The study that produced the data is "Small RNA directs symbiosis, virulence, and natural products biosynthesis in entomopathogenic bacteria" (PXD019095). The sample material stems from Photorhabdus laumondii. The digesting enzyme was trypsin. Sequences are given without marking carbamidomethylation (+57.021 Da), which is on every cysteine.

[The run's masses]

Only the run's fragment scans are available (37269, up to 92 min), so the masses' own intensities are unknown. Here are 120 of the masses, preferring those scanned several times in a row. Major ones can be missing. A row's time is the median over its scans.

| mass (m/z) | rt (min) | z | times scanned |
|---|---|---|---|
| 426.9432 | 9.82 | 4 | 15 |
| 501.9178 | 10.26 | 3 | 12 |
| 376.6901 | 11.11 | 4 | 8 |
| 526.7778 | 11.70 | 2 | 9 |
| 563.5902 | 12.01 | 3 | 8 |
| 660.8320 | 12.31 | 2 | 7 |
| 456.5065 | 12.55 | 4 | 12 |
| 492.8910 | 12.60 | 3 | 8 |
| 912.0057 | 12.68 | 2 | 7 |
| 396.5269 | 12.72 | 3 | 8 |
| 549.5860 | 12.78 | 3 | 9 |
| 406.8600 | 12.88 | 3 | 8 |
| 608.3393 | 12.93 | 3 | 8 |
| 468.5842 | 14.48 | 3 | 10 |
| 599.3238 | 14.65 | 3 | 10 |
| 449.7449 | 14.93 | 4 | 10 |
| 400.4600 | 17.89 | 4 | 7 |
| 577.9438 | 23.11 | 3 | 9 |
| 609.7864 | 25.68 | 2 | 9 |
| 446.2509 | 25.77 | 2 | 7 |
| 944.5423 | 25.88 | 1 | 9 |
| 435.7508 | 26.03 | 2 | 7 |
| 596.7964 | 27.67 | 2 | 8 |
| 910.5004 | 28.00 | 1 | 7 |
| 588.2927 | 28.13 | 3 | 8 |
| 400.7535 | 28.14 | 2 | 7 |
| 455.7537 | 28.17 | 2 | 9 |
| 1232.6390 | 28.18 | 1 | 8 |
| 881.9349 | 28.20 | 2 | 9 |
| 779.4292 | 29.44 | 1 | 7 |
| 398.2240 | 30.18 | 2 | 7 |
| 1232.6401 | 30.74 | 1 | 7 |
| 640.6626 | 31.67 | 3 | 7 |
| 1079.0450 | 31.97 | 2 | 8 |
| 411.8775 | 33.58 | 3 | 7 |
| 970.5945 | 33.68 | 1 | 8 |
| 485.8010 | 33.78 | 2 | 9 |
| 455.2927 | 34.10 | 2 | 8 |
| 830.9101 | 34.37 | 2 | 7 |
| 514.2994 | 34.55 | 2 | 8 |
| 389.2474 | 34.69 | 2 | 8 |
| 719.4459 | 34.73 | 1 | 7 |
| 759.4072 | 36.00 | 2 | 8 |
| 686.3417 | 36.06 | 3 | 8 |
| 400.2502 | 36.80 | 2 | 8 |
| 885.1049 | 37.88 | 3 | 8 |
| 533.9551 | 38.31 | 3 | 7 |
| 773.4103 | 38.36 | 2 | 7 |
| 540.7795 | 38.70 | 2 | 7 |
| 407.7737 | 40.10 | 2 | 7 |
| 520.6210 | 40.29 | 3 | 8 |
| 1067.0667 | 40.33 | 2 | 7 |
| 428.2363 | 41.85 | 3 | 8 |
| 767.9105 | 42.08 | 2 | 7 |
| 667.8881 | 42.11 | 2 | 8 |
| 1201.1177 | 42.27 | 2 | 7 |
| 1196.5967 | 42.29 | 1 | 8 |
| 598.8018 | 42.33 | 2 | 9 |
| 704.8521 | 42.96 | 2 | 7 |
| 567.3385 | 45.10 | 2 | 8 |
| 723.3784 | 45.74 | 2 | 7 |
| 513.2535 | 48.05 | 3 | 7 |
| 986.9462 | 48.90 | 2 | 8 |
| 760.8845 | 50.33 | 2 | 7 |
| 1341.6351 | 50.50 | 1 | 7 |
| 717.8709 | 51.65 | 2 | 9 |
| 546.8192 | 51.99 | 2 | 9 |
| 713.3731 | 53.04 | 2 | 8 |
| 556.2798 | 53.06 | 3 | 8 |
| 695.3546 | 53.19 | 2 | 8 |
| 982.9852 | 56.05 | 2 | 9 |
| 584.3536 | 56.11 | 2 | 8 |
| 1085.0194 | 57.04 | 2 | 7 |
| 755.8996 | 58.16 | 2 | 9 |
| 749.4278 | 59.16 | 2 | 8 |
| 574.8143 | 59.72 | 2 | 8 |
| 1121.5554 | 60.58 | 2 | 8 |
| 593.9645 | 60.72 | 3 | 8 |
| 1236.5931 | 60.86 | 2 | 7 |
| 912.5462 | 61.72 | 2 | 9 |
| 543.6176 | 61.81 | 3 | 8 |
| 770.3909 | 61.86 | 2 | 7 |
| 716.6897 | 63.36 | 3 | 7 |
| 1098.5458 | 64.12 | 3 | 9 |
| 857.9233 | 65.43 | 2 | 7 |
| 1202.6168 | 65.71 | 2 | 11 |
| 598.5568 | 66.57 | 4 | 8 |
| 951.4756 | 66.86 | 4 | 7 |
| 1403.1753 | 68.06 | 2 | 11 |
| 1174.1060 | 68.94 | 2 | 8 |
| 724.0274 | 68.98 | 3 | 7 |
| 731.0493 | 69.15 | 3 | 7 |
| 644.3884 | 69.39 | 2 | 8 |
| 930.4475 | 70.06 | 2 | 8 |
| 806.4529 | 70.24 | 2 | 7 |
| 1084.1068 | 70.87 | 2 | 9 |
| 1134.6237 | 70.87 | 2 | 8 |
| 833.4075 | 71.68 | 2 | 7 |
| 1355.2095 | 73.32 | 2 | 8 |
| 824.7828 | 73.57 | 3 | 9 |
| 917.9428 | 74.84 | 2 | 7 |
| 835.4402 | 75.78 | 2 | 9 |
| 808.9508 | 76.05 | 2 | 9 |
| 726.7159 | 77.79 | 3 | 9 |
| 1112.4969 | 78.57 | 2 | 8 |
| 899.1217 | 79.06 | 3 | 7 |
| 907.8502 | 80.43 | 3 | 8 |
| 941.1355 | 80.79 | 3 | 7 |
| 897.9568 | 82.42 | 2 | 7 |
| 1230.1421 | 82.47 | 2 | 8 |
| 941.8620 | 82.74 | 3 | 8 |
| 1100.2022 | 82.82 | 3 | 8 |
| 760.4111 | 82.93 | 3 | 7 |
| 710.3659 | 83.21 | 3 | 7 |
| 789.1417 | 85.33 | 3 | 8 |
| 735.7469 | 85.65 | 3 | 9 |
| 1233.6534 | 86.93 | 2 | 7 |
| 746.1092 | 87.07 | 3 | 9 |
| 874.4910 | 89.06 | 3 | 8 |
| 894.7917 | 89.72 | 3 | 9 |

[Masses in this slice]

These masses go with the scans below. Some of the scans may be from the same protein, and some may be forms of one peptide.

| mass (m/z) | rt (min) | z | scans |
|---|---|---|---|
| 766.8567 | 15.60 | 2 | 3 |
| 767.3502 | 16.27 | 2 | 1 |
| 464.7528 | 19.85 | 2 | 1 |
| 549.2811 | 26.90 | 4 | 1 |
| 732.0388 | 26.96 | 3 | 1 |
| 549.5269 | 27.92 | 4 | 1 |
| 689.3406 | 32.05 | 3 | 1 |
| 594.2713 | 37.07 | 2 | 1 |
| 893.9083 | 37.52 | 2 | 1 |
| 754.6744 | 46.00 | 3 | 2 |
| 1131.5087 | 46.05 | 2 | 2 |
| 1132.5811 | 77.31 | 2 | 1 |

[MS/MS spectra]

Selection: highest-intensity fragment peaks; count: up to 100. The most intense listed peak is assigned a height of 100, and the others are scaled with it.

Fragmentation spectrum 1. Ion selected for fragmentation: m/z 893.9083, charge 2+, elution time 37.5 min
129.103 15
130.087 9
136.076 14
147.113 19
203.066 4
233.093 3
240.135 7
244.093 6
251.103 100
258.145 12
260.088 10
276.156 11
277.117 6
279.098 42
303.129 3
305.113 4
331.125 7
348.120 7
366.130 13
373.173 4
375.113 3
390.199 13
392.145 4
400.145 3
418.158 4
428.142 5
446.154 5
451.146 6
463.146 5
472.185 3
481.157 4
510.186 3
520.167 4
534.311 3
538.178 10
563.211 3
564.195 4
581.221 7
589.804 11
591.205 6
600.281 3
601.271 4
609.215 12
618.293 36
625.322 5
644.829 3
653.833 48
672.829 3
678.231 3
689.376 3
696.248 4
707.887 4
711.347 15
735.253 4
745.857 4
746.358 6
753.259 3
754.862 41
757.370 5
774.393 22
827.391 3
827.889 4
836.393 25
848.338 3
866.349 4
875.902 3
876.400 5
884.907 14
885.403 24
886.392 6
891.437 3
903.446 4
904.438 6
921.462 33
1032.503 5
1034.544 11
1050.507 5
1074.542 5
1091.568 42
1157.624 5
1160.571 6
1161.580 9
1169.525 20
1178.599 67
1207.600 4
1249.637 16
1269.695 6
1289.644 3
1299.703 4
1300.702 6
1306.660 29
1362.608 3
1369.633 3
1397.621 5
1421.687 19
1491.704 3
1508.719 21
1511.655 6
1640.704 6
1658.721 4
Match: DYSDGASGLFRPMNEK, probability 0.99
Protein: Z-ring associated protein G (GPY51_09040, A0A6L9JIK1)
Explained peaks: {"251.103": "a2", "1178.599": "y10", "653.833": "y12²⁺", "279.098": "b2", "1091.568": "y9", "754.862": "y14²⁺", "618.293": "y5", "921.462": "y7", "1306.660": "y12", "836.393": "y15²⁺", "885.403": "precursor-NH3²⁺", "774.393": "y6", "1508.719": "y14", "1169.525": "b11", "147.113": "y1", "1421.687": "y13", "1249.637": "y11", "129.103": "y1-H2O", "711.347": "y13²⁺", "884.907": "precursor-H2O²⁺", "136.076": "immonium Y", "366.130": "b3", "390.199": "y3", "609.215": "b6", "258.145": "y2-H2O", "1034.544": "y8", "276.156": "y2", "589.804": "y10²⁺", "538.178": "b5", "260.088": "int SDG", "130.087": "y1-NH3", "1161.580": "y10-NH3", "331.125": "int SDGA", "348.120": "b3-H2O", "581.221": "a6", "904.438": "y7-NH3", "591.205": "b6-H2O", "1640.704": "b15", "244.093": "int NE", "746.358": "y14-H2O²⁺ iso1", "1511.655": "b14", "625.322": "y11²⁺", "1074.542": "y9-NH3", "757.370": "y6-NH3", "1397.621": "b13", "463.146": "b4-H2O", "745.857": "y14-H2O²⁺", "373.173": "y3-NH3", "866.349": "b9", "481.157": "b4", "601.271": "y5-NH3", "203.066": "int SD", "696.248": "b7", "827.889": "y15-NH3²⁺", "735.253": "b8-H2O", "520.167": "b5-H2O", "903.446": "y7-H2O", "678.231": "b7-H2O", "472.185": "int PMNE", "1289.644": "y12-NH3", "1491.704": "y14-NH3", "644.829": "y12-H2O²⁺", "827.391": "y15-H2O²⁺", "1369.633": "a13", "600.281": "y5-H2O", "510.186": "a5", "848.338": "b9-H2O"}

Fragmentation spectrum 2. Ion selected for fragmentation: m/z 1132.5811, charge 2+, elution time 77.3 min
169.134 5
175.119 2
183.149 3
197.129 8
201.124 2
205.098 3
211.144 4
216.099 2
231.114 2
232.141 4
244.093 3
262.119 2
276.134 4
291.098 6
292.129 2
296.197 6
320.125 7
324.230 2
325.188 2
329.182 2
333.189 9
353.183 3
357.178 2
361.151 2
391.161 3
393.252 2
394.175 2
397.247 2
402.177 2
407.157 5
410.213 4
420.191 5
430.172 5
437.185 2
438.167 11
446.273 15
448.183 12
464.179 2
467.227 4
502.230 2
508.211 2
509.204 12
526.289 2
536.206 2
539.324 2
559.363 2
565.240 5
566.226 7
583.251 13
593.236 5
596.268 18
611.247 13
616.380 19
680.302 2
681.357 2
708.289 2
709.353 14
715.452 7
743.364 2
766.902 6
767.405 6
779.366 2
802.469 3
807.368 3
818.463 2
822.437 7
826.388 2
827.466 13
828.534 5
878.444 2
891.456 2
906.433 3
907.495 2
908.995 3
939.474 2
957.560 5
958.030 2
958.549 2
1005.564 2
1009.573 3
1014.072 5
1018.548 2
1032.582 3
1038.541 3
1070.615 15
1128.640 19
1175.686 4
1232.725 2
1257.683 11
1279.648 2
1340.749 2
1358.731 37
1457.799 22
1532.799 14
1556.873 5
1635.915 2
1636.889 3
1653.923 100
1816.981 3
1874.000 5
Match: none found

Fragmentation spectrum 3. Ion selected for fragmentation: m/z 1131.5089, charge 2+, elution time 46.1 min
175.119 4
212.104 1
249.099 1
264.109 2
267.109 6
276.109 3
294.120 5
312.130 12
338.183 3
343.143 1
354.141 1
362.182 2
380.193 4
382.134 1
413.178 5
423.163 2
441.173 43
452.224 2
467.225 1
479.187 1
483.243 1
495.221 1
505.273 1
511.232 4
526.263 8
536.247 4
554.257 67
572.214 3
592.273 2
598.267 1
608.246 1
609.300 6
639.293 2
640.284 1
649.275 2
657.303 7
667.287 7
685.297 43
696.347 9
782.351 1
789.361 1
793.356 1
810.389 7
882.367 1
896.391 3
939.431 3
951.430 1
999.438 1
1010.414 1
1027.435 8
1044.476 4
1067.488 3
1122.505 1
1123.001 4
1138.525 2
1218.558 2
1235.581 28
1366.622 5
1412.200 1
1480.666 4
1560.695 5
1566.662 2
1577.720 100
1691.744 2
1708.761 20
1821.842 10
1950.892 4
Match: SSHELMPNMPAQENPFNYR, probability 0.99
Protein: Z-ring associated protein G (GPY51_09040, A0A6L9JIK1)
Explained peaks: {"1577.720": "y13", "554.257": "b5", "685.297": "b6", "441.173": "b4", "1235.581": "y10", "1708.761": "y14", "312.130": "b3", "1821.842": "y15", "696.347": "y5", "526.263": "a5", "1027.435": "b9", "667.287": "b6-H2O", "657.303": "a6", "810.389": "y6", "267.109": "int HE", "1560.695": "y13-NH3", "1366.622": "y11", "413.178": "a4", "294.120": "b3-H2O", "536.247": "b5-H2O", "1950.892": "y16", "380.193": "int HEL", "1480.666": "y12", "1123.001": "precursor-NH3²⁺", "511.232": "int HELM", "175.119": "y1", "896.391": "b8", "939.431": "y7", "1067.488": "y8", "338.183": "y2", "362.182": "int HEL-H2O", "1566.662": "b14", "423.163": "b4-H2O", "1218.558": "y10-NH3", "452.224": "y3", "1691.744": "y14-NH3", "1138.525": "y9", "639.293": "int PNMPAQ", "789.361": "y13²⁺", "1122.505": "precursor-H2O²⁺", "354.141": "int SHE", "999.438": "a9", "249.099": "int HE-H2O", "598.267": "b11²⁺", "467.225": "int SHEL", "212.104": "int PN", "782.351": "b7", "343.143": "int MPN", "793.356": "y6-NH3", "1010.414": "b9-NH3"}

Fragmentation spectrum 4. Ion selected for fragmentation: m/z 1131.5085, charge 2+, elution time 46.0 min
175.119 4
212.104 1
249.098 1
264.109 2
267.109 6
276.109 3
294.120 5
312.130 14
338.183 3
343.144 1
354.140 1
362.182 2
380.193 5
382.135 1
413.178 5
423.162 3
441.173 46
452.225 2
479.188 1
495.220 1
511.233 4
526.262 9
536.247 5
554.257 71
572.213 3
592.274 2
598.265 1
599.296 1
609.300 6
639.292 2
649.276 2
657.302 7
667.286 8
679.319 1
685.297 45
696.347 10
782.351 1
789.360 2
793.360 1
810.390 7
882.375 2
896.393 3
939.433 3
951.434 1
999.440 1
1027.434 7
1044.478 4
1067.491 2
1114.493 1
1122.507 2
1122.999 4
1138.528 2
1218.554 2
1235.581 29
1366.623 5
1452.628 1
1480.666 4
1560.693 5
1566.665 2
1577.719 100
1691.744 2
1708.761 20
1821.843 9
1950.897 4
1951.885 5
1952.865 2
Same precursor as scan 3 and at about the same time. The peaks in common include scan 3's y10, y11, y12, y13, y13²⁺, y14, y15 and y16.
Match: SSHELMPNMPAQENPFNYR, probability 0.99
Protein: Z-ring associated protein G (GPY51_09040, A0A6L9JIK1)
Explained peaks: {"1577.719": "y13", "554.257": "b5", "441.173": "b4", "685.297": "b6", "1235.581": "y10", "1708.761": "y14", "312.130": "b3", "696.347": "y5", "1821.843": "y15", "526.262": "a5", "667.286": "b6-H2O", "810.390": "y6", "657.302": "a6", "1027.434": "b9", "267.109": "int HE", "1366.623": "y11", "1560.693": "y13-NH3", "413.178": "a4", "294.120": "b3-H2O", "536.247": "b5-H2O", "1951.885": "y16 iso1", "380.193": "int HEL", "1122.999": "precursor-NH3²⁺", "1480.666": "y12", "511.233": "int HELM", "1950.897": "y16", "175.119": "y1", "896.393": "b8", "939.433": "y7", "338.183": "y2", "423.162": "b4-H2O", "1952.865": "y16 iso2", "1067.491": "y8", "362.182": "int HEL-H2O", "452.225": "y3", "1566.665": "b14", "789.360": "y13²⁺", "1218.554": "y10-NH3", "1691.744": "y14-NH3", "639.292": "int PNMPAQ", "1122.507": "precursor-H2O²⁺", "1138.528": "y9", "354.140": "int SHE", "212.104": "int PN", "249.098": "int HE-H2O", "999.440": "a9", "782.351": "b7", "343.144": "int MPN", "793.360": "y6-NH3", "1452.628": "b13", "679.319": "y5-NH3", "599.296": "y4", "598.265": "b11²⁺"}

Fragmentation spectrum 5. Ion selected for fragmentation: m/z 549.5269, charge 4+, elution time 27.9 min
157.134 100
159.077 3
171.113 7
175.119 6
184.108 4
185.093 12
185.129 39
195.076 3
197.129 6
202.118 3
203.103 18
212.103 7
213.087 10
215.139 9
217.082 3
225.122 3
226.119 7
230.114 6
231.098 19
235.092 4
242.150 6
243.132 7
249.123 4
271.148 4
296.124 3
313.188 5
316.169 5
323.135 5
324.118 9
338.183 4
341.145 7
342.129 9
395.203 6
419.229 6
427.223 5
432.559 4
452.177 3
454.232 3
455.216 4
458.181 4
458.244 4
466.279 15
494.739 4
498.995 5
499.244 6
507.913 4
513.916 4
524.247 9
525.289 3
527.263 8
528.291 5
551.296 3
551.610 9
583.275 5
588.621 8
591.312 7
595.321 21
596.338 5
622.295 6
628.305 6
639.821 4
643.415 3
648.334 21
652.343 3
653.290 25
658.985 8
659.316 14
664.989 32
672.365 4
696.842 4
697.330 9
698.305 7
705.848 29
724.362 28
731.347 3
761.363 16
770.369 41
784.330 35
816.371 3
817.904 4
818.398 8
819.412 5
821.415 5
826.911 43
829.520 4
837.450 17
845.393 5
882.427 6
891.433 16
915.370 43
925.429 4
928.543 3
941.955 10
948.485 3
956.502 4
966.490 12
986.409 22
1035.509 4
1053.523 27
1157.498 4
Match: ALQTELEN[Deamidated]NKSELEEYRK, probability 0.95
Protein: Z-ring associated protein G (GPY51_09040, A0A6L9JIK1)
Explained peaks: {"157.134": "a2", "826.911": "y13²⁺", "770.369": "y12²⁺", "185.129": "b2", "705.848": "y11²⁺", "724.362": "y5", "1053.523": "y8", "648.334": "y10²⁺", "595.321": "y4", "231.098": "int TE", "203.103": "int TE-CO", "837.450": "y6", "761.363": "y12-H2O²⁺", "891.433": "y14²⁺", "466.279": "y3", "966.490": "y7", "941.955": "y15²⁺", "213.087": "int TE-H2O", "551.610": "y13³⁺", "697.330": "y11-NH3²⁺", "215.139": "int EL-CO", "818.398": "y13-NH3²⁺", "527.263": "y8²⁺", "591.312": "y9²⁺", "212.103": "int QT-H2O", "243.132": "int EL", "419.229": "y6²⁺", "242.150": "int LQ", "628.305": "y15³⁺", "882.427": "b8-H2O", "230.114": "int QT", "313.188": "b3", "432.559": "y10³⁺", "1035.509": "y8-H2O", "817.904": "y13-H2O²⁺", "639.821": "y10-NH3²⁺", "513.916": "y12³⁺", "696.842": "y11-H2O²⁺", "225.122": "int EL-H2O", "202.118": "int QT-CO", "948.485": "y7-H2O", "217.082": "int SE"}

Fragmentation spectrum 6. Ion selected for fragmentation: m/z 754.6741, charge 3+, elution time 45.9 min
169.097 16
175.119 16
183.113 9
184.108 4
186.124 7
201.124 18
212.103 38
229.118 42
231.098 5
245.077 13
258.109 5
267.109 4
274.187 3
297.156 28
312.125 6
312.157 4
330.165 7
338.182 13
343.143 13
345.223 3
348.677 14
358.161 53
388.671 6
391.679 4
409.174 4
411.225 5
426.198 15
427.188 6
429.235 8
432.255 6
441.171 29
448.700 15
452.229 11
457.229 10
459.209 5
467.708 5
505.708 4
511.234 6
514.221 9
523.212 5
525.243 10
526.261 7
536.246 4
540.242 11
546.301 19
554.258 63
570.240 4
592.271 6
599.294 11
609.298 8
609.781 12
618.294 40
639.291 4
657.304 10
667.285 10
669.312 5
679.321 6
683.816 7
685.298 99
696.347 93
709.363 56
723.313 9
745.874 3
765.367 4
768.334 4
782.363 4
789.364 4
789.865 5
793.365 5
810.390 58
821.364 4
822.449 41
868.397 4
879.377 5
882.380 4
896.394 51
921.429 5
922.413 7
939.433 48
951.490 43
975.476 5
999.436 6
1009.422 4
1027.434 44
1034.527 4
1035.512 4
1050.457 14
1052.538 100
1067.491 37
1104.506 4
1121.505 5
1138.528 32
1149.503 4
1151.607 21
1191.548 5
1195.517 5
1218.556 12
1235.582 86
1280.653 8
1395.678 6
Same neutral mass as scan 4, in a different charge state and at about the same time. Shared peaks include that scan's y4, y5, y6, y7, y8, y9, y10 and y13²⁺.
Match: SSHELMPNMPAQENPFNYR, probability 0.99
Protein: Z-ring associated protein G (GPY51_09040, A0A6L9JIK1)
Explained peaks: {"685.298": "b6", "696.347": "y5", "1235.582": "y10", "554.258": "b5", "810.390": "y6", "896.394": "b8", "939.433": "y7", "1027.434": "b9", "618.294": "y10²⁺", "212.103": "int PN", "1067.491": "y8", "1138.528": "y9", "441.171": "b4", "297.156": "int PAQ", "175.119": "y1", "169.097": "int PA", "426.198": "int PAQE", "448.700": "b8²⁺", "1050.457": "y8-NH3", "348.677": "y5²⁺", "338.182": "y2", "343.143": "int MPN", "609.781": "y10-NH3²⁺", "1218.556": "y10-NH3", "540.242": "int PAQEN", "452.229": "y3", "599.294": "y4", "657.304": "a6", "525.243": "y8-H2O²⁺", "667.285": "b6-H2O", "514.221": "b9²⁺", "922.413": "y7-NH3", "526.261": "a5", "683.816": "y11²⁺", "511.234": "int HELM", "999.436": "a9", "679.321": "y5-NH3", "793.365": "y6-NH3", "1121.505": "y9-NH3", "258.109": "int QE", "1195.517": "b11", "789.865": "y13²⁺ iso1", "921.429": "y7-H2O", "391.679": "b7²⁺", "639.291": "int PNMPAQ", "536.246": "b5-H2O", "505.708": "b9-NH3²⁺", "868.397": "a8", "267.109": "int HE", "1009.422": "b9-H2O", "789.364": "y13²⁺", "184.108": "int PN-CO"}
Probably co-isolated: LDEVTELYNSAVR, charge 2, m/z 754.88; its peaks: b2 229.118, y2 274.187, y3 345.223, b3 358.161, y4 432.255, b4 457.229, y5 546.301, y6 709.363, y7 822.449, y8 951.490, y9 1052.538, y10 1151.607, y11 1280.653, y12 1395.678

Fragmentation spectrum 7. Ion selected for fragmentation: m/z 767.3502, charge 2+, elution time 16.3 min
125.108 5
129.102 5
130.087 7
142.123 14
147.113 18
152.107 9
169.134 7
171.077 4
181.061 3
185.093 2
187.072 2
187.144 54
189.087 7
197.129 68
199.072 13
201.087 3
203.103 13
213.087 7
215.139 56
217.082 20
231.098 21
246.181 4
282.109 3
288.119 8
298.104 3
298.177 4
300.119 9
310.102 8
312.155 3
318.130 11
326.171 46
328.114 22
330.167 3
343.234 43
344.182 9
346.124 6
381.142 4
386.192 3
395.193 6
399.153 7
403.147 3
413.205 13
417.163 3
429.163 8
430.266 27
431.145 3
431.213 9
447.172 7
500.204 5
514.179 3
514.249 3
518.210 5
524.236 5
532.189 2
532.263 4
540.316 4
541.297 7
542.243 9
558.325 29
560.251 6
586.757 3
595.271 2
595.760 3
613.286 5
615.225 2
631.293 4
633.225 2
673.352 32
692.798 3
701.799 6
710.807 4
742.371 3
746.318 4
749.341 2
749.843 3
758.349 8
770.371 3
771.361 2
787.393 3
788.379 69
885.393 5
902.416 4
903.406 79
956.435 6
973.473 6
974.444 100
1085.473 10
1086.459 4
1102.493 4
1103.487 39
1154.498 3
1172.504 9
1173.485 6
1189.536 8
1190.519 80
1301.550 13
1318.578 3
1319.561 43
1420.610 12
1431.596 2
Match: LTESEADN[Deamidated]DQSPVK, probability 0.99
Protein: Z-ring associated protein G (GPY51_09040, A0A6L9JIK1)
Explained peaks: {"974.444": "y9", "1190.519": "y11", "903.406": "y8", "788.379": "y7", "197.129": "b2-H2O", "215.139": "b2", "187.144": "a2", "326.171": "b3-H2O", "343.234": "y3", "1319.561": "y12", "1103.487": "y10", "673.352": "y6", "558.325": "y5", "430.266": "y4", "328.114": "int ESE-H2O", "231.098": "int TE", "217.082": "int ES", "147.113": "y1", "413.205": "b4-H2O", "1301.550": "y12-H2O", "203.103": "int TE-CO", "199.072": "int ES-H2O", "1420.610": "y13", "318.130": "int TES", "1085.473": "y10-H2O", "542.243": "b5-H2O", "344.182": "b3", "1172.504": "y11-H2O", "300.119": "int TES-H2O", "431.213": "b4", "288.119": "int SEA", "758.349": "precursor-H2O²⁺", "189.087": "int ES-CO", "447.172": "int TESE", "213.087": "int TE-H2O", "130.087": "y1-NH3", "541.297": "y5-NH3", "346.124": "int ESE", "701.799": "y13-H2O²⁺", "956.435": "y9-H2O", "885.393": "y8-H2O", "129.102": "y1-H2O", "613.286": "b6-H2O", "710.807": "y13²⁺", "631.293": "b6", "746.318": "b7", "540.316": "y5-H2O", "1086.459": "y10-H2O iso1", "246.181": "y2", "770.371": "y7-H2O", "586.757": "y11-H2O²⁺", "403.147": "int SEAD", "595.760": "y11²⁺", "201.087": "int EA", "431.145": "int EADN[Deamidated]", "417.163": "int ESEA", "187.072": "int AD", "185.093": "int SP"}

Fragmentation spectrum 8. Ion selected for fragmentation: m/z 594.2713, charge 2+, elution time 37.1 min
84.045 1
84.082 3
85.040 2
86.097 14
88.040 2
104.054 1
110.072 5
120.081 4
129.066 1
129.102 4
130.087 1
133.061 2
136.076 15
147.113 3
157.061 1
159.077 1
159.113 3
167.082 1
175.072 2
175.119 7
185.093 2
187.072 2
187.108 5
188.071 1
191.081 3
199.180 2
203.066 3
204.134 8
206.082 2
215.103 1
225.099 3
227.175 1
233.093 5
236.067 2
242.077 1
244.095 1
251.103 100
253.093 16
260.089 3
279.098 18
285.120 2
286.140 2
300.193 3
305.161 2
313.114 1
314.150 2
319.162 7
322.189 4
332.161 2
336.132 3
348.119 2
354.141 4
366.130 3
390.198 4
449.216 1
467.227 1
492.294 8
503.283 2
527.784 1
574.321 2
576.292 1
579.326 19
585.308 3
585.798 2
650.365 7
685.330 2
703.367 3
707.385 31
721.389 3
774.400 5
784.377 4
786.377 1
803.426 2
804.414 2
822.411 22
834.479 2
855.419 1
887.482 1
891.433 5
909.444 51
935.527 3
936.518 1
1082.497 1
Against scan 1, the neutral mass is about 599.27 Da lighter. Shared peaks include that scan's b2 and b3. Shifted by that mass: scan 1's y6 to 175.119 (y1 here), y7 to 322.189 (y2 here), y9 to 492.294 (y4 here), y10 to 579.326 (y5 here), y11 to 650.365 (y6 here).
Match: DYSDGASGLFR, probability 0.99
Protein: Z-ring associated protein G (GPY51_09040, A0A6L9JIK1)
Explained peaks: {"251.103": "a2", "909.444": "y9", "707.385": "y7", "822.411": "y8", "579.326": "y5", "279.098": "b2", "136.076": "immonium Y", "86.097": "immonium L/I", "492.294": "y4", "650.365": "y6", "175.119": "y1", "891.433": "y9-H2O", "120.081": "immonium F", "322.189": "y2", "260.089": "int SDG", "366.130": "b3", "203.066": "int SD", "88.040": "a1", "348.119": "b3-H2O", "175.072": "int SD-CO", "305.161": "y2-NH3", "159.077": "int AS", "242.077": "int SDG-H2O", "244.095": "int DGA", "129.066": "int GA"}

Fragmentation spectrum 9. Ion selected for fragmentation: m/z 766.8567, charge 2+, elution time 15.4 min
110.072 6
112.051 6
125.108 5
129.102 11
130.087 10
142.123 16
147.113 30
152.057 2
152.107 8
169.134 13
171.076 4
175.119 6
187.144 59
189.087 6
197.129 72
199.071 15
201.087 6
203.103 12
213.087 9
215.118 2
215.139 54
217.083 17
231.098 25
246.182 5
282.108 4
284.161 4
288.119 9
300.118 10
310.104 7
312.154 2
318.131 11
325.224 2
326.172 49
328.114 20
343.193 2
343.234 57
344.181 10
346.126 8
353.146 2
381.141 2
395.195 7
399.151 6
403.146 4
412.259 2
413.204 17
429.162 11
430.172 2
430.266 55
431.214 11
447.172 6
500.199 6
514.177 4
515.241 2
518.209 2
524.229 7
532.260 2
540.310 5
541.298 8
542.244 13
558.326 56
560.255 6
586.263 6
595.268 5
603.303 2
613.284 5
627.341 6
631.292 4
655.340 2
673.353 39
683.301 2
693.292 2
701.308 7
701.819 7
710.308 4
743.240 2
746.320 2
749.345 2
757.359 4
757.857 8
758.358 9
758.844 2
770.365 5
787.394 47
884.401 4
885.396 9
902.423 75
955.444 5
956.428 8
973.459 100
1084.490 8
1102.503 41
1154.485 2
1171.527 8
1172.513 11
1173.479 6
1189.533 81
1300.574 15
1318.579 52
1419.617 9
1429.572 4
Against scan 7, the neutral mass is about 0.99 Da lighter. The peaks in common include that scan's b6, b7, y1, y2, y3, y4, y5 and y6. Shifted by that mass: scan 7's y7 to 787.394, y8 to 902.423, y9 to 973.459, y10 to 1102.503, y11 to 1189.533.
Match: LTESEADNDQSPVK, probability 0.99
Protein: Z-ring associated protein G (GPY51_09040, A0A6L9JIK1)
Explained peaks: {"973.459": "y9", "1189.533": "y11", "902.423": "y8", "197.129": "b2-H2O", "187.144": "a2", "343.234": "y3", "558.326": "y5", "430.266": "y4", "215.139": "b2", "1318.579": "y12", "326.172": "b3-H2O", "787.394": "y7", "1102.503": "y10", "673.353": "y6", "147.113": "y1", "231.098": "int TE", "328.114": "int ESE-H2O", "217.083": "int ES", "413.204": "b4-H2O", "1300.574": "y12-H2O", "199.071": "int ES-H2O", "542.244": "b5-H2O", "203.103": "int TE-CO", "318.131": "int TES", "129.102": "y1-H2O", "1172.513": "y11-H2O iso1", "431.214": "b4", "300.118": "int TES-H2O", "344.181": "b3", "130.087": "y1-NH3", "288.119": "int SEA", "1419.617": "y13", "213.087": "int TE-H2O", "758.358": "precursor-H2O²⁺ iso1", "885.396": "y8-NH3", "541.298": "y5-NH3", "1171.527": "y11-H2O", "956.428": "y9-NH3", "346.126": "int ESE", "757.857": "precursor-H2O²⁺", "1084.490": "y10-H2O", "701.308": "y13-H2O²⁺", "701.819": "y13-H2O²⁺ iso1", "560.255": "b5", "189.087": "int ES-CO", "201.087": "int EA", "447.172": "int TESE", "586.263": "y11-H2O²⁺", "595.268": "y11²⁺", "955.444": "y9-H2O", "613.284": "b6-H2O", "246.182": "y2", "540.310": "y5-H2O", "770.365": "y7-NH3", "631.292": "b6", "284.161": "int SPV", "403.146": "int SEAD", "412.259": "y4-H2O", "325.224": "y3-H2O", "603.303": "a6", "655.340": "y6-H2O", "532.260": "a5", "746.320": "b7"}

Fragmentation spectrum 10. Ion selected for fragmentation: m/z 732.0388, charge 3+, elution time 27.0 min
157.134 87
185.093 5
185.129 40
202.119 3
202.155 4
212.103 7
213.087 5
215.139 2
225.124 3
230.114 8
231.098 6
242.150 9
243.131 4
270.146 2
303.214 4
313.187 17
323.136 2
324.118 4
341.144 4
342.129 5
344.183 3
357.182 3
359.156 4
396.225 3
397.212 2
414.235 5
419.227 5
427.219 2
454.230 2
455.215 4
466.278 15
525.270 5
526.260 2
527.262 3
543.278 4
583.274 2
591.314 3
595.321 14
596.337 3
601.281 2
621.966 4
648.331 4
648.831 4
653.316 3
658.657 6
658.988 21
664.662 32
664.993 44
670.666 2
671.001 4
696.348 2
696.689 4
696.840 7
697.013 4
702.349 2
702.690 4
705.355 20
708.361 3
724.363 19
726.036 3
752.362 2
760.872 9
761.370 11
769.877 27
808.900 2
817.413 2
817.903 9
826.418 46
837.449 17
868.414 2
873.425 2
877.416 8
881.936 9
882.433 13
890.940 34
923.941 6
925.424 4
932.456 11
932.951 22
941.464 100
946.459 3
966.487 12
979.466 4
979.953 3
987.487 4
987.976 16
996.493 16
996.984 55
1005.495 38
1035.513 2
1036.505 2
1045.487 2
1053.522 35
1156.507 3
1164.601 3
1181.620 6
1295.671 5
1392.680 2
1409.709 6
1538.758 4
Against scan 5, the neutral mass is about 0.98 Da lighter. Recurring here: that scan's y5, y6, y6²⁺, y7, y8, y8²⁺, y9²⁺ and y10²⁺. Shifted by that mass, divided by the ion's charge: that scan's y11²⁺ to 705.355, y12²⁺ to 769.877, y13²⁺ to 826.418, y14²⁺ to 890.940, y15²⁺ to 941.464.
Match: ALQTELENNKSELEEYRK, probability 0.99
Protein: Z-ring associated protein G (GPY51_09040, A0A6L9JIK1)
Explained peaks: {"941.464": "y15²⁺", "157.134": "a2", "996.984": "y16-NH3²⁺", "826.418": "y13²⁺", "185.129": "b2", "1005.495": "y16²⁺", "1053.522": "y8", "890.940": "y14²⁺", "769.877": "y12²⁺", "932.951": "y15-NH3²⁺", "705.355": "y11²⁺", "724.363": "y5", "313.187": "b3", "837.449": "y6", "466.278": "y3", "595.321": "y4", "882.433": "y14-H2O²⁺ iso1", "966.487": "y7", "761.370": "y12-NH3²⁺", "932.456": "y15-H2O²⁺", "760.872": "y12-H2O²⁺", "817.903": "y13-NH3²⁺", "881.936": "y14-H2O²⁺", "242.150": "int LQ", "230.114": "int QT", "212.103": "int QT-H2O", "696.840": "y11-NH3²⁺", "1181.620": "y9", "231.098": "int TE", "1409.709": "y11", "414.235": "b4", "213.087": "int TE-H2O", "525.270": "b5-H2O", "419.227": "y6²⁺", "1295.671": "y10", "648.831": "y10²⁺ iso1", "648.331": "y10²⁺", "303.214": "y2", "671.001": "y16³⁺ iso1", "359.156": "int QTE", "243.131": "int EL", "543.278": "b5", "341.144": "int QTE-H2O", "1538.758": "y12", "527.262": "y8²⁺", "396.225": "b4-H2O", "591.314": "y9²⁺", "946.459": "b16²⁺", "225.124": "int EL-H2O", "202.119": "int QT-CO", "726.036": "precursor-H2O³⁺", "357.182": "int LEN", "708.361": "y17³⁺", "1164.601": "y9-NH3", "344.183": "int TEL", "397.212": "b4-NH3", "215.139": "int EL-CO", "1036.505": "y8-NH3", "670.666": "y16³⁺", "1035.513": "y8-H2O", "817.413": "y13-H2O²⁺", "696.348": "y11-H2O²⁺", "1392.680": "y11-NH3"}

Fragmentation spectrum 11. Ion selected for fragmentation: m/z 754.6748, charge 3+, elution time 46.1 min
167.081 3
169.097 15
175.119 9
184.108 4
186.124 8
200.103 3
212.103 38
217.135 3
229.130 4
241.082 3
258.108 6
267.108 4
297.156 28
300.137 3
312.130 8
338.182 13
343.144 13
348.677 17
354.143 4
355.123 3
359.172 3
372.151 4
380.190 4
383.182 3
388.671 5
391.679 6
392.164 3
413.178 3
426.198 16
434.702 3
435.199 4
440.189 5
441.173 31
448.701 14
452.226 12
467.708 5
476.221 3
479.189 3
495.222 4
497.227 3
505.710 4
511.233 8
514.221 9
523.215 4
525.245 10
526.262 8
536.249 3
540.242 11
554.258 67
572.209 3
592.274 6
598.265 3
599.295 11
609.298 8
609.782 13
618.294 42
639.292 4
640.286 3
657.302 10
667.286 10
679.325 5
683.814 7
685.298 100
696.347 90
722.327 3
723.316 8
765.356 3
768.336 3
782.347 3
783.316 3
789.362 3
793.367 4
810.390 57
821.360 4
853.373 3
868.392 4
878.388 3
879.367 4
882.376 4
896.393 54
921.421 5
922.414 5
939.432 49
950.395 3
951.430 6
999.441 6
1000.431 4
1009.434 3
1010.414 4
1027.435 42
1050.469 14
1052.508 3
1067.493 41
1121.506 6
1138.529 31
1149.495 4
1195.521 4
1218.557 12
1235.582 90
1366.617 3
The same neutral mass as scan 4, in a different charge state and at about the same time. Shared peaks include scan 4's y5, y6, y7, y8, y9, y10, y11 and y13²⁺.
Match: SSHELMPNMPAQENPFNYR, probability 0.99
Protein: Z-ring associated protein G (GPY51_09040, A0A6L9JIK1)
Explained peaks: {"685.298": "b6", "1235.582": "y10", "696.347": "y5", "554.258": "b5", "810.390": "y6", "896.393": "b8", "939.432": "y7", "618.294": "y10²⁺", "1027.435": "b9", "1067.493": "y8", "212.103": "int PN", "441.173": "b4", "1138.529": "y9", "297.156": "int PAQ", "348.677": "y5²⁺", "426.198": "int PAQE", "169.097": "int PA", "448.701": "b8²⁺", "1050.469": "y8-NH3", "338.182": "y2", "609.782": "y10-NH3²⁺", "343.144": "int MPN", "1218.557": "y10-NH3", "452.226": "y3", "599.295": "y4", "540.242": "int PAQEN", "525.245": "y8-H2O²⁺", "667.286": "b6-H2O", "657.302": "a6", "514.221": "b9²⁺", "175.119": "y1", "511.233": "int HELM", "526.262": "a5", "312.130": "b3", "683.814": "y11²⁺", "1121.506": "y9-NH3", "999.441": "a9", "258.108": "int QE", "391.679": "b7²⁺", "679.325": "y5-NH3", "922.414": "y7-NH3", "440.189": "b8-NH3²⁺", "921.421": "y7-H2O", "505.710": "b9-NH3²⁺", "1195.521": "b11", "380.190": "int HEL", "639.292": "int PNMPAQ", "868.392": "a8", "793.367": "y6-NH3", "1010.414": "b9-NH3", "435.199": "y3-NH3", "372.151": "int QEN", "267.108": "int HE", "1000.431": "a9 iso1", "184.108": "int PN-CO", "354.143": "int SHE", "879.367": "b8-NH3", "300.137": "int MPA", "536.249": "b5-H2O", "598.265": "b11²⁺", "359.172": "int NPF", "782.347": "b7", "789.362": "y13²⁺", "200.103": "int AQ", "640.286": "int PNMPAQ iso1", "878.388": "b8-H2O", "1366.617": "y11", "413.178": "a4"}

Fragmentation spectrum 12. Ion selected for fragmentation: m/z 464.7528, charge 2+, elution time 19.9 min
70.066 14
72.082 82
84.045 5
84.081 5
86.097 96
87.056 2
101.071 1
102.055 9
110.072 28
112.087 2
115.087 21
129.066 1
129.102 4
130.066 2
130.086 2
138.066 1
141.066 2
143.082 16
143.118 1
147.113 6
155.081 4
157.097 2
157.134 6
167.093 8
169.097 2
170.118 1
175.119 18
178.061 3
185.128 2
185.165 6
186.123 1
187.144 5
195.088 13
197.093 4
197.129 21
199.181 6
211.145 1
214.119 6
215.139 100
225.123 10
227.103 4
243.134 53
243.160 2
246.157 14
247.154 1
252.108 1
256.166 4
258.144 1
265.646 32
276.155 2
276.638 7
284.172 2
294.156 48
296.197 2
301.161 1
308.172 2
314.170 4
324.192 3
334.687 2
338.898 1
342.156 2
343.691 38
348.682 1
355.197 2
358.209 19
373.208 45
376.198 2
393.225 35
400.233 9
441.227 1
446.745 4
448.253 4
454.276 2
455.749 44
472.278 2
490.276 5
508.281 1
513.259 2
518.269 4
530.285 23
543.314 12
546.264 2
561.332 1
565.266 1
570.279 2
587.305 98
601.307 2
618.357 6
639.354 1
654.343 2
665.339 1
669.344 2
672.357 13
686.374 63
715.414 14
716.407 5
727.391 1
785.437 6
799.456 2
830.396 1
Match: ELVGHFAR, probability 0.99
Protein: Z-ring associated protein G (GPY51_09040, A0A6L9JIK1)
Explained peaks: {"215.139": "a2", "587.305": "y5", "86.097": "immonium L/I", "72.082": "immonium V", "686.374": "y6", "243.134": "b2", "294.156": "y5²⁺", "455.749": "precursor-H2O²⁺", "343.691": "y6²⁺", "393.225": "y3", "265.646": "y4²⁺", "110.072": "immonium H", "530.285": "y4", "175.119": "y1", "246.157": "y2", "195.088": "int GH", "225.123": "b2-H2O", "400.233": "y7²⁺", "102.055": "a1", "167.093": "int GH-CO", "84.045": "immonium E-H2O", "129.102": "int VG-CO", "518.269": "b5-H2O", "324.192": "b3-H2O", "570.279": "y5-NH3", "157.097": "int VG", "376.198": "y3-NH3", "669.344": "y6-NH3", "513.259": "y4-NH3", "799.456": "y7", "112.087": "immonium R-NH3", "342.156": "int GHF", "665.339": "b6-H2O", "441.227": "int VGHF"}
Probably co-isolated: AALEAVPEK, charge 2, m/z 464.26; its peaks: b2 143.082, y1 147.113, b3 256.166, y2 276.155, y3 373.208, y4 472.278, y5 543.314, y6 672.357, y7 785.437

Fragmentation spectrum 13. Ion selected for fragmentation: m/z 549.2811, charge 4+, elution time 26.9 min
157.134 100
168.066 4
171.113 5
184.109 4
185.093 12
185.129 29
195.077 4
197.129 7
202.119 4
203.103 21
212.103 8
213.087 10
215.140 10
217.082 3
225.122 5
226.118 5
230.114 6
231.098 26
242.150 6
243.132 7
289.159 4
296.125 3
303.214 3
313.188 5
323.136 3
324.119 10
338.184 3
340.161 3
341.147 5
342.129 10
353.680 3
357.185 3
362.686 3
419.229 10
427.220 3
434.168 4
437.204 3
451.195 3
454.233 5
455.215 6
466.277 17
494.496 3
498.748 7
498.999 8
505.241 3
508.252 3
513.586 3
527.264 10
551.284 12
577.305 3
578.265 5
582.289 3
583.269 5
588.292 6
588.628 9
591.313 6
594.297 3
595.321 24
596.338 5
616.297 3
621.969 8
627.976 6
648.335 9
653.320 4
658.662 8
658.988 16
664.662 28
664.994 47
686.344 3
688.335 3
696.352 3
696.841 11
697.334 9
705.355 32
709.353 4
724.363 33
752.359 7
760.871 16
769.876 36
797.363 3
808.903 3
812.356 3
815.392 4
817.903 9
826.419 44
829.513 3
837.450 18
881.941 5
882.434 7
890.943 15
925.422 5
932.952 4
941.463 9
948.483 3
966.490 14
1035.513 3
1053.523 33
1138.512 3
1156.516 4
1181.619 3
The same neutral mass as scan 10, in a different charge state and at about the same time. Recurring here: that scan's y9, y9²⁺, y10²⁺, y11²⁺, y12²⁺, y13²⁺, y14²⁺ and y15²⁺.
Match: ALQTELENNKSELEEYRK, probability 0.99
Protein: Z-ring associated protein G (GPY51_09040, A0A6L9JIK1)
Explained peaks: {"157.134": "a2", "826.419": "y13²⁺", "769.876": "y12²⁺", "1053.523": "y8", "724.363": "y5", "705.355": "y11²⁺", "185.129": "b2", "231.098": "int TE", "595.321": "y4", "203.103": "int TE-CO", "837.450": "y6", "466.277": "y3", "760.871": "y12-H2O²⁺", "890.943": "y14²⁺", "966.490": "y7", "551.284": "y13³⁺", "696.841": "y11-NH3²⁺", "215.140": "int EL-CO", "527.264": "y8²⁺", "213.087": "int TE-H2O", "419.229": "y6²⁺", "697.334": "y11-NH3²⁺ iso1", "648.335": "y10²⁺", "817.903": "y13-NH3²⁺", "941.463": "y15²⁺", "212.103": "int QT-H2O", "243.132": "int EL", "882.434": "y14-H2O²⁺ iso1", "230.114": "int QT", "591.313": "y9²⁺", "627.976": "y15³⁺", "242.150": "int LQ", "313.188": "b3", "881.941": "y14-H2O²⁺", "225.122": "int EL-H2O", "578.265": "int EEYR", "289.159": "y4-H2O²⁺", "202.119": "int QT-CO", "932.952": "y15-NH3²⁺", "357.185": "int NNK", "513.586": "y12³⁺", "1035.513": "y8-H2O", "1181.619": "y9", "577.305": "y4-H2O", "594.297": "y14³⁺", "362.686": "y5²⁺", "353.680": "y5-H2O²⁺", "303.214": "y2", "696.352": "y11-H2O²⁺", "217.082": "int SE", "948.483": "y7-H2O"}

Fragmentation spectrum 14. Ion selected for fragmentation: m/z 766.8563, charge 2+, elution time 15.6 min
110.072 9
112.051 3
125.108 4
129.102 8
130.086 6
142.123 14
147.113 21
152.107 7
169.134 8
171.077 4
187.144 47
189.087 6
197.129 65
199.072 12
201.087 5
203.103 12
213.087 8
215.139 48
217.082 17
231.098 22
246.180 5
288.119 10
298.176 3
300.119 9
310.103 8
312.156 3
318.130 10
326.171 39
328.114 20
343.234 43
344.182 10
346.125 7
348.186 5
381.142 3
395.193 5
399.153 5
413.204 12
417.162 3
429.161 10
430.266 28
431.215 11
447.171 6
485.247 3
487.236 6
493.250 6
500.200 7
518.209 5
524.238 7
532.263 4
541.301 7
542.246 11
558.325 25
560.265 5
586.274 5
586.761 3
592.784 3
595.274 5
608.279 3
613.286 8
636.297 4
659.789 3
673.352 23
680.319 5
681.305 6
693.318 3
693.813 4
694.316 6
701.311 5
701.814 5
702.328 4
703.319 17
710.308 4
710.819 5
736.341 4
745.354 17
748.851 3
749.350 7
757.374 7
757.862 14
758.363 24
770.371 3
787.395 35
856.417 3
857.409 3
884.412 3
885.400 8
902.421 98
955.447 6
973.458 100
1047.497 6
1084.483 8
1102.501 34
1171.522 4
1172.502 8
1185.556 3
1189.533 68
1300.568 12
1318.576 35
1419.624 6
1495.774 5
Same precursor as scan 9 and at about the same time. Shared peaks include that scan's y7, y8, y9, y10, y11, y11²⁺, y12 and y13.
Match: LTESEADNDQSPVK, probability 0.99
Protein: Z-ring associated protein G (GPY51_09040, A0A6L9JIK1)
Explained peaks: {"973.458": "y9", "902.421": "y8", "1189.533": "y11", "197.129": "b2-H2O", "215.139": "b2", "187.144": "a2", "343.234": "y3", "326.171": "b3-H2O", "1318.576": "y12", "787.395": "y7", "1102.501": "y10", "430.266": "y4", "558.325": "y5", "673.352": "y6", "231.098": "int TE", "147.113": "y1", "328.114": "int ESE-H2O", "217.082": "int ES", "413.204": "b4-H2O", "1300.568": "y12-H2O", "199.072": "int ES-H2O", "203.103": "int TE-CO", "431.215": "b4", "542.246": "b5-H2O", "344.182": "b3", "288.119": "int SEA", "318.130": "int TES", "300.119": "int TES-H2O", "129.102": "y1-H2O", "213.087": "int TE-H2O", "885.400": "y8-NH3", "1084.483": "y10-H2O", "613.286": "b6-H2O", "346.125": "int ESE", "541.301": "y5-NH3", "1419.624": "y13", "189.087": "int ES-CO", "447.171": "int TESE", "955.447": "y9-H2O", "130.086": "y1-NH3", "487.236": "y9²⁺", "595.274": "y11²⁺", "201.087": "int EA", "701.814": "y13-H2O²⁺ iso1", "701.311": "y13-H2O²⁺", "246.180": "y2", "1171.522": "y11-H2O", "884.412": "y8-H2O", "417.162": "int ESEA", "770.371": "y7-NH3", "659.789": "y12²⁺", "586.761": "y11-NH3²⁺"}
Probably co-isolated: SATYRPNWAHSNK, charge 2, m/z 766.37; its peaks: y3 348.186, y4 485.247, y7 856.417, b9 1047.497

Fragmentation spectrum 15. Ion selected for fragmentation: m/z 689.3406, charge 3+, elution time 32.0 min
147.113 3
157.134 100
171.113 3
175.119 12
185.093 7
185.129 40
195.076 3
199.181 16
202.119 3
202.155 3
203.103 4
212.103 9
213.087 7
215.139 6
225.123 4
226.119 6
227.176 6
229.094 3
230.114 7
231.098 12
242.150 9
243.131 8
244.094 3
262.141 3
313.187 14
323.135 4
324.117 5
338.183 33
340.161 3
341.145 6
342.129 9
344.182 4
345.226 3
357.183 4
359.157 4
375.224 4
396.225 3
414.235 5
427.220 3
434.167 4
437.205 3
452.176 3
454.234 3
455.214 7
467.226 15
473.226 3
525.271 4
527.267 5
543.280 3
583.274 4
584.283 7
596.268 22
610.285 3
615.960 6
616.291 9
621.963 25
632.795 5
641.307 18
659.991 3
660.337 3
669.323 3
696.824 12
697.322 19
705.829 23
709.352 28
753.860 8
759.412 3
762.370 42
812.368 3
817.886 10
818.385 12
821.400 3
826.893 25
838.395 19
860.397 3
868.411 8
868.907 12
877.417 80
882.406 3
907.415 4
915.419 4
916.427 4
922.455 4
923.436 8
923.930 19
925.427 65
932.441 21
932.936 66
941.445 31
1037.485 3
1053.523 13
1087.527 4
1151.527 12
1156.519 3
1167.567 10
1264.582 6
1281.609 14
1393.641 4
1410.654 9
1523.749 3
Relative to scan 10, the neutral mass is about 128.09 Da lighter. Shared peaks include scan 10's b2, b3, b4 and b5. Shifted by that mass: scan 10's y2 to 175.119 (y1 here), y3 to 338.183 (y2 here), y4 to 467.226 (y3 here), y5 to 596.268 (y4 here), y6 to 709.352 (y5 here).
Match: ALQTELENNKSELEEYR, probability 0.99
Protein: Z-ring associated protein G (GPY51_09040, A0A6L9JIK1)
Explained peaks: {"157.134": "a2", "877.417": "y14²⁺", "932.936": "y15-NH3²⁺", "925.427": "y7", "762.370": "y12²⁺", "185.129": "b2", "338.183": "y2", "941.445": "y15²⁺", "709.352": "y5", "826.893": "y13²⁺", "705.829": "y11²⁺", "596.268": "y4", "932.441": "y15-H2O²⁺", "838.395": "y6", "697.322": "y11-NH3²⁺", "641.307": "y10²⁺", "467.226": "y3", "313.187": "b3", "1281.609": "y10", "1053.523": "y8", "868.907": "y14-NH3²⁺", "231.098": "int TE", "818.385": "y13-NH3²⁺", "175.119": "y1", "696.824": "y11-H2O²⁺", "1167.567": "y9", "817.886": "y13-H2O²⁺", "212.103": "int QT-H2O", "242.150": "int LQ", "1410.654": "y11", "243.131": "int EL", "868.411": "y14-H2O²⁺", "753.860": "y12-NH3²⁺", "213.087": "int TE-H2O", "230.114": "int QT", "584.283": "y9²⁺", "215.139": "int EL-CO", "1264.582": "y10-NH3", "341.145": "int QTE-H2O", "632.795": "y10-NH3²⁺", "414.235": "b4", "527.267": "y8²⁺", "907.415": "y7-H2O", "344.182": "int TEL", "359.157": "int QTE", "203.103": "int TE-CO", "225.123": "int EL-H2O", "357.183": "int LEN", "525.271": "b5-H2O", "396.225": "b4-H2O", "473.226": "int TELE", "202.119": "int QT-CO", "244.094": "int EN", "543.280": "b5", "229.094": "int NN"}

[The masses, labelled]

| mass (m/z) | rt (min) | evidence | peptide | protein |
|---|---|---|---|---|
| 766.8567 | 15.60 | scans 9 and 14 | LTESEADNDQSPVK | Z-ring associated protein G (A0A6L9JIK1) |
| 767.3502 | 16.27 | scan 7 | LTESEADN[Deamidated]DQSPVK | Z-ring associated protein G (A0A6L9JIK1) |
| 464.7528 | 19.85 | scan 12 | ELVGHFAR | Z-ring associated protein G (A0A6L9JIK1) |
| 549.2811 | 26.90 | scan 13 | ALQTELENNKSELEEYRK | Z-ring associated protein G (A0A6L9JIK1) |
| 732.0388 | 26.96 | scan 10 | ALQTELENNKSELEEYRK | Z-ring associated protein G (A0A6L9JIK1) |
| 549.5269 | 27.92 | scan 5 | ALQTELEN[Deamidated]NKSELEEYRK | Z-ring associated protein G (A0A6L9JIK1) |
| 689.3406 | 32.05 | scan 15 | ALQTELENNKSELEEYR | Z-ring associated protein G (A0A6L9JIK1) |
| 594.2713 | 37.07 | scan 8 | DYSDGASGLFR | Z-ring associated protein G (A0A6L9JIK1) |
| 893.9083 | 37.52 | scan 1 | DYSDGASGLFRPMNEK | Z-ring associated protein G (A0A6L9JIK1) |
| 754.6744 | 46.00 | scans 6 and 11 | SSHELMPNMPAQENPFNYR | Z-ring associated protein G (A0A6L9JIK1) |
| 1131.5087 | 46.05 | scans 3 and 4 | SSHELMPNMPAQENPFNYR | Z-ring associated protein G (A0A6L9JIK1) |
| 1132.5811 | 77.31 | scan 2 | no label | - |

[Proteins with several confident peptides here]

- Scans 1, 3, 4, 5, 6, 7, 8, 9, 10, 11, 12, 13, 14 and 15: 7 peptides of Z-ring associated protein G (GPY51_09040, A0A6L9JIK1). These scans cover residues 33-58, 80-112 and 117-132 of its 134 residues.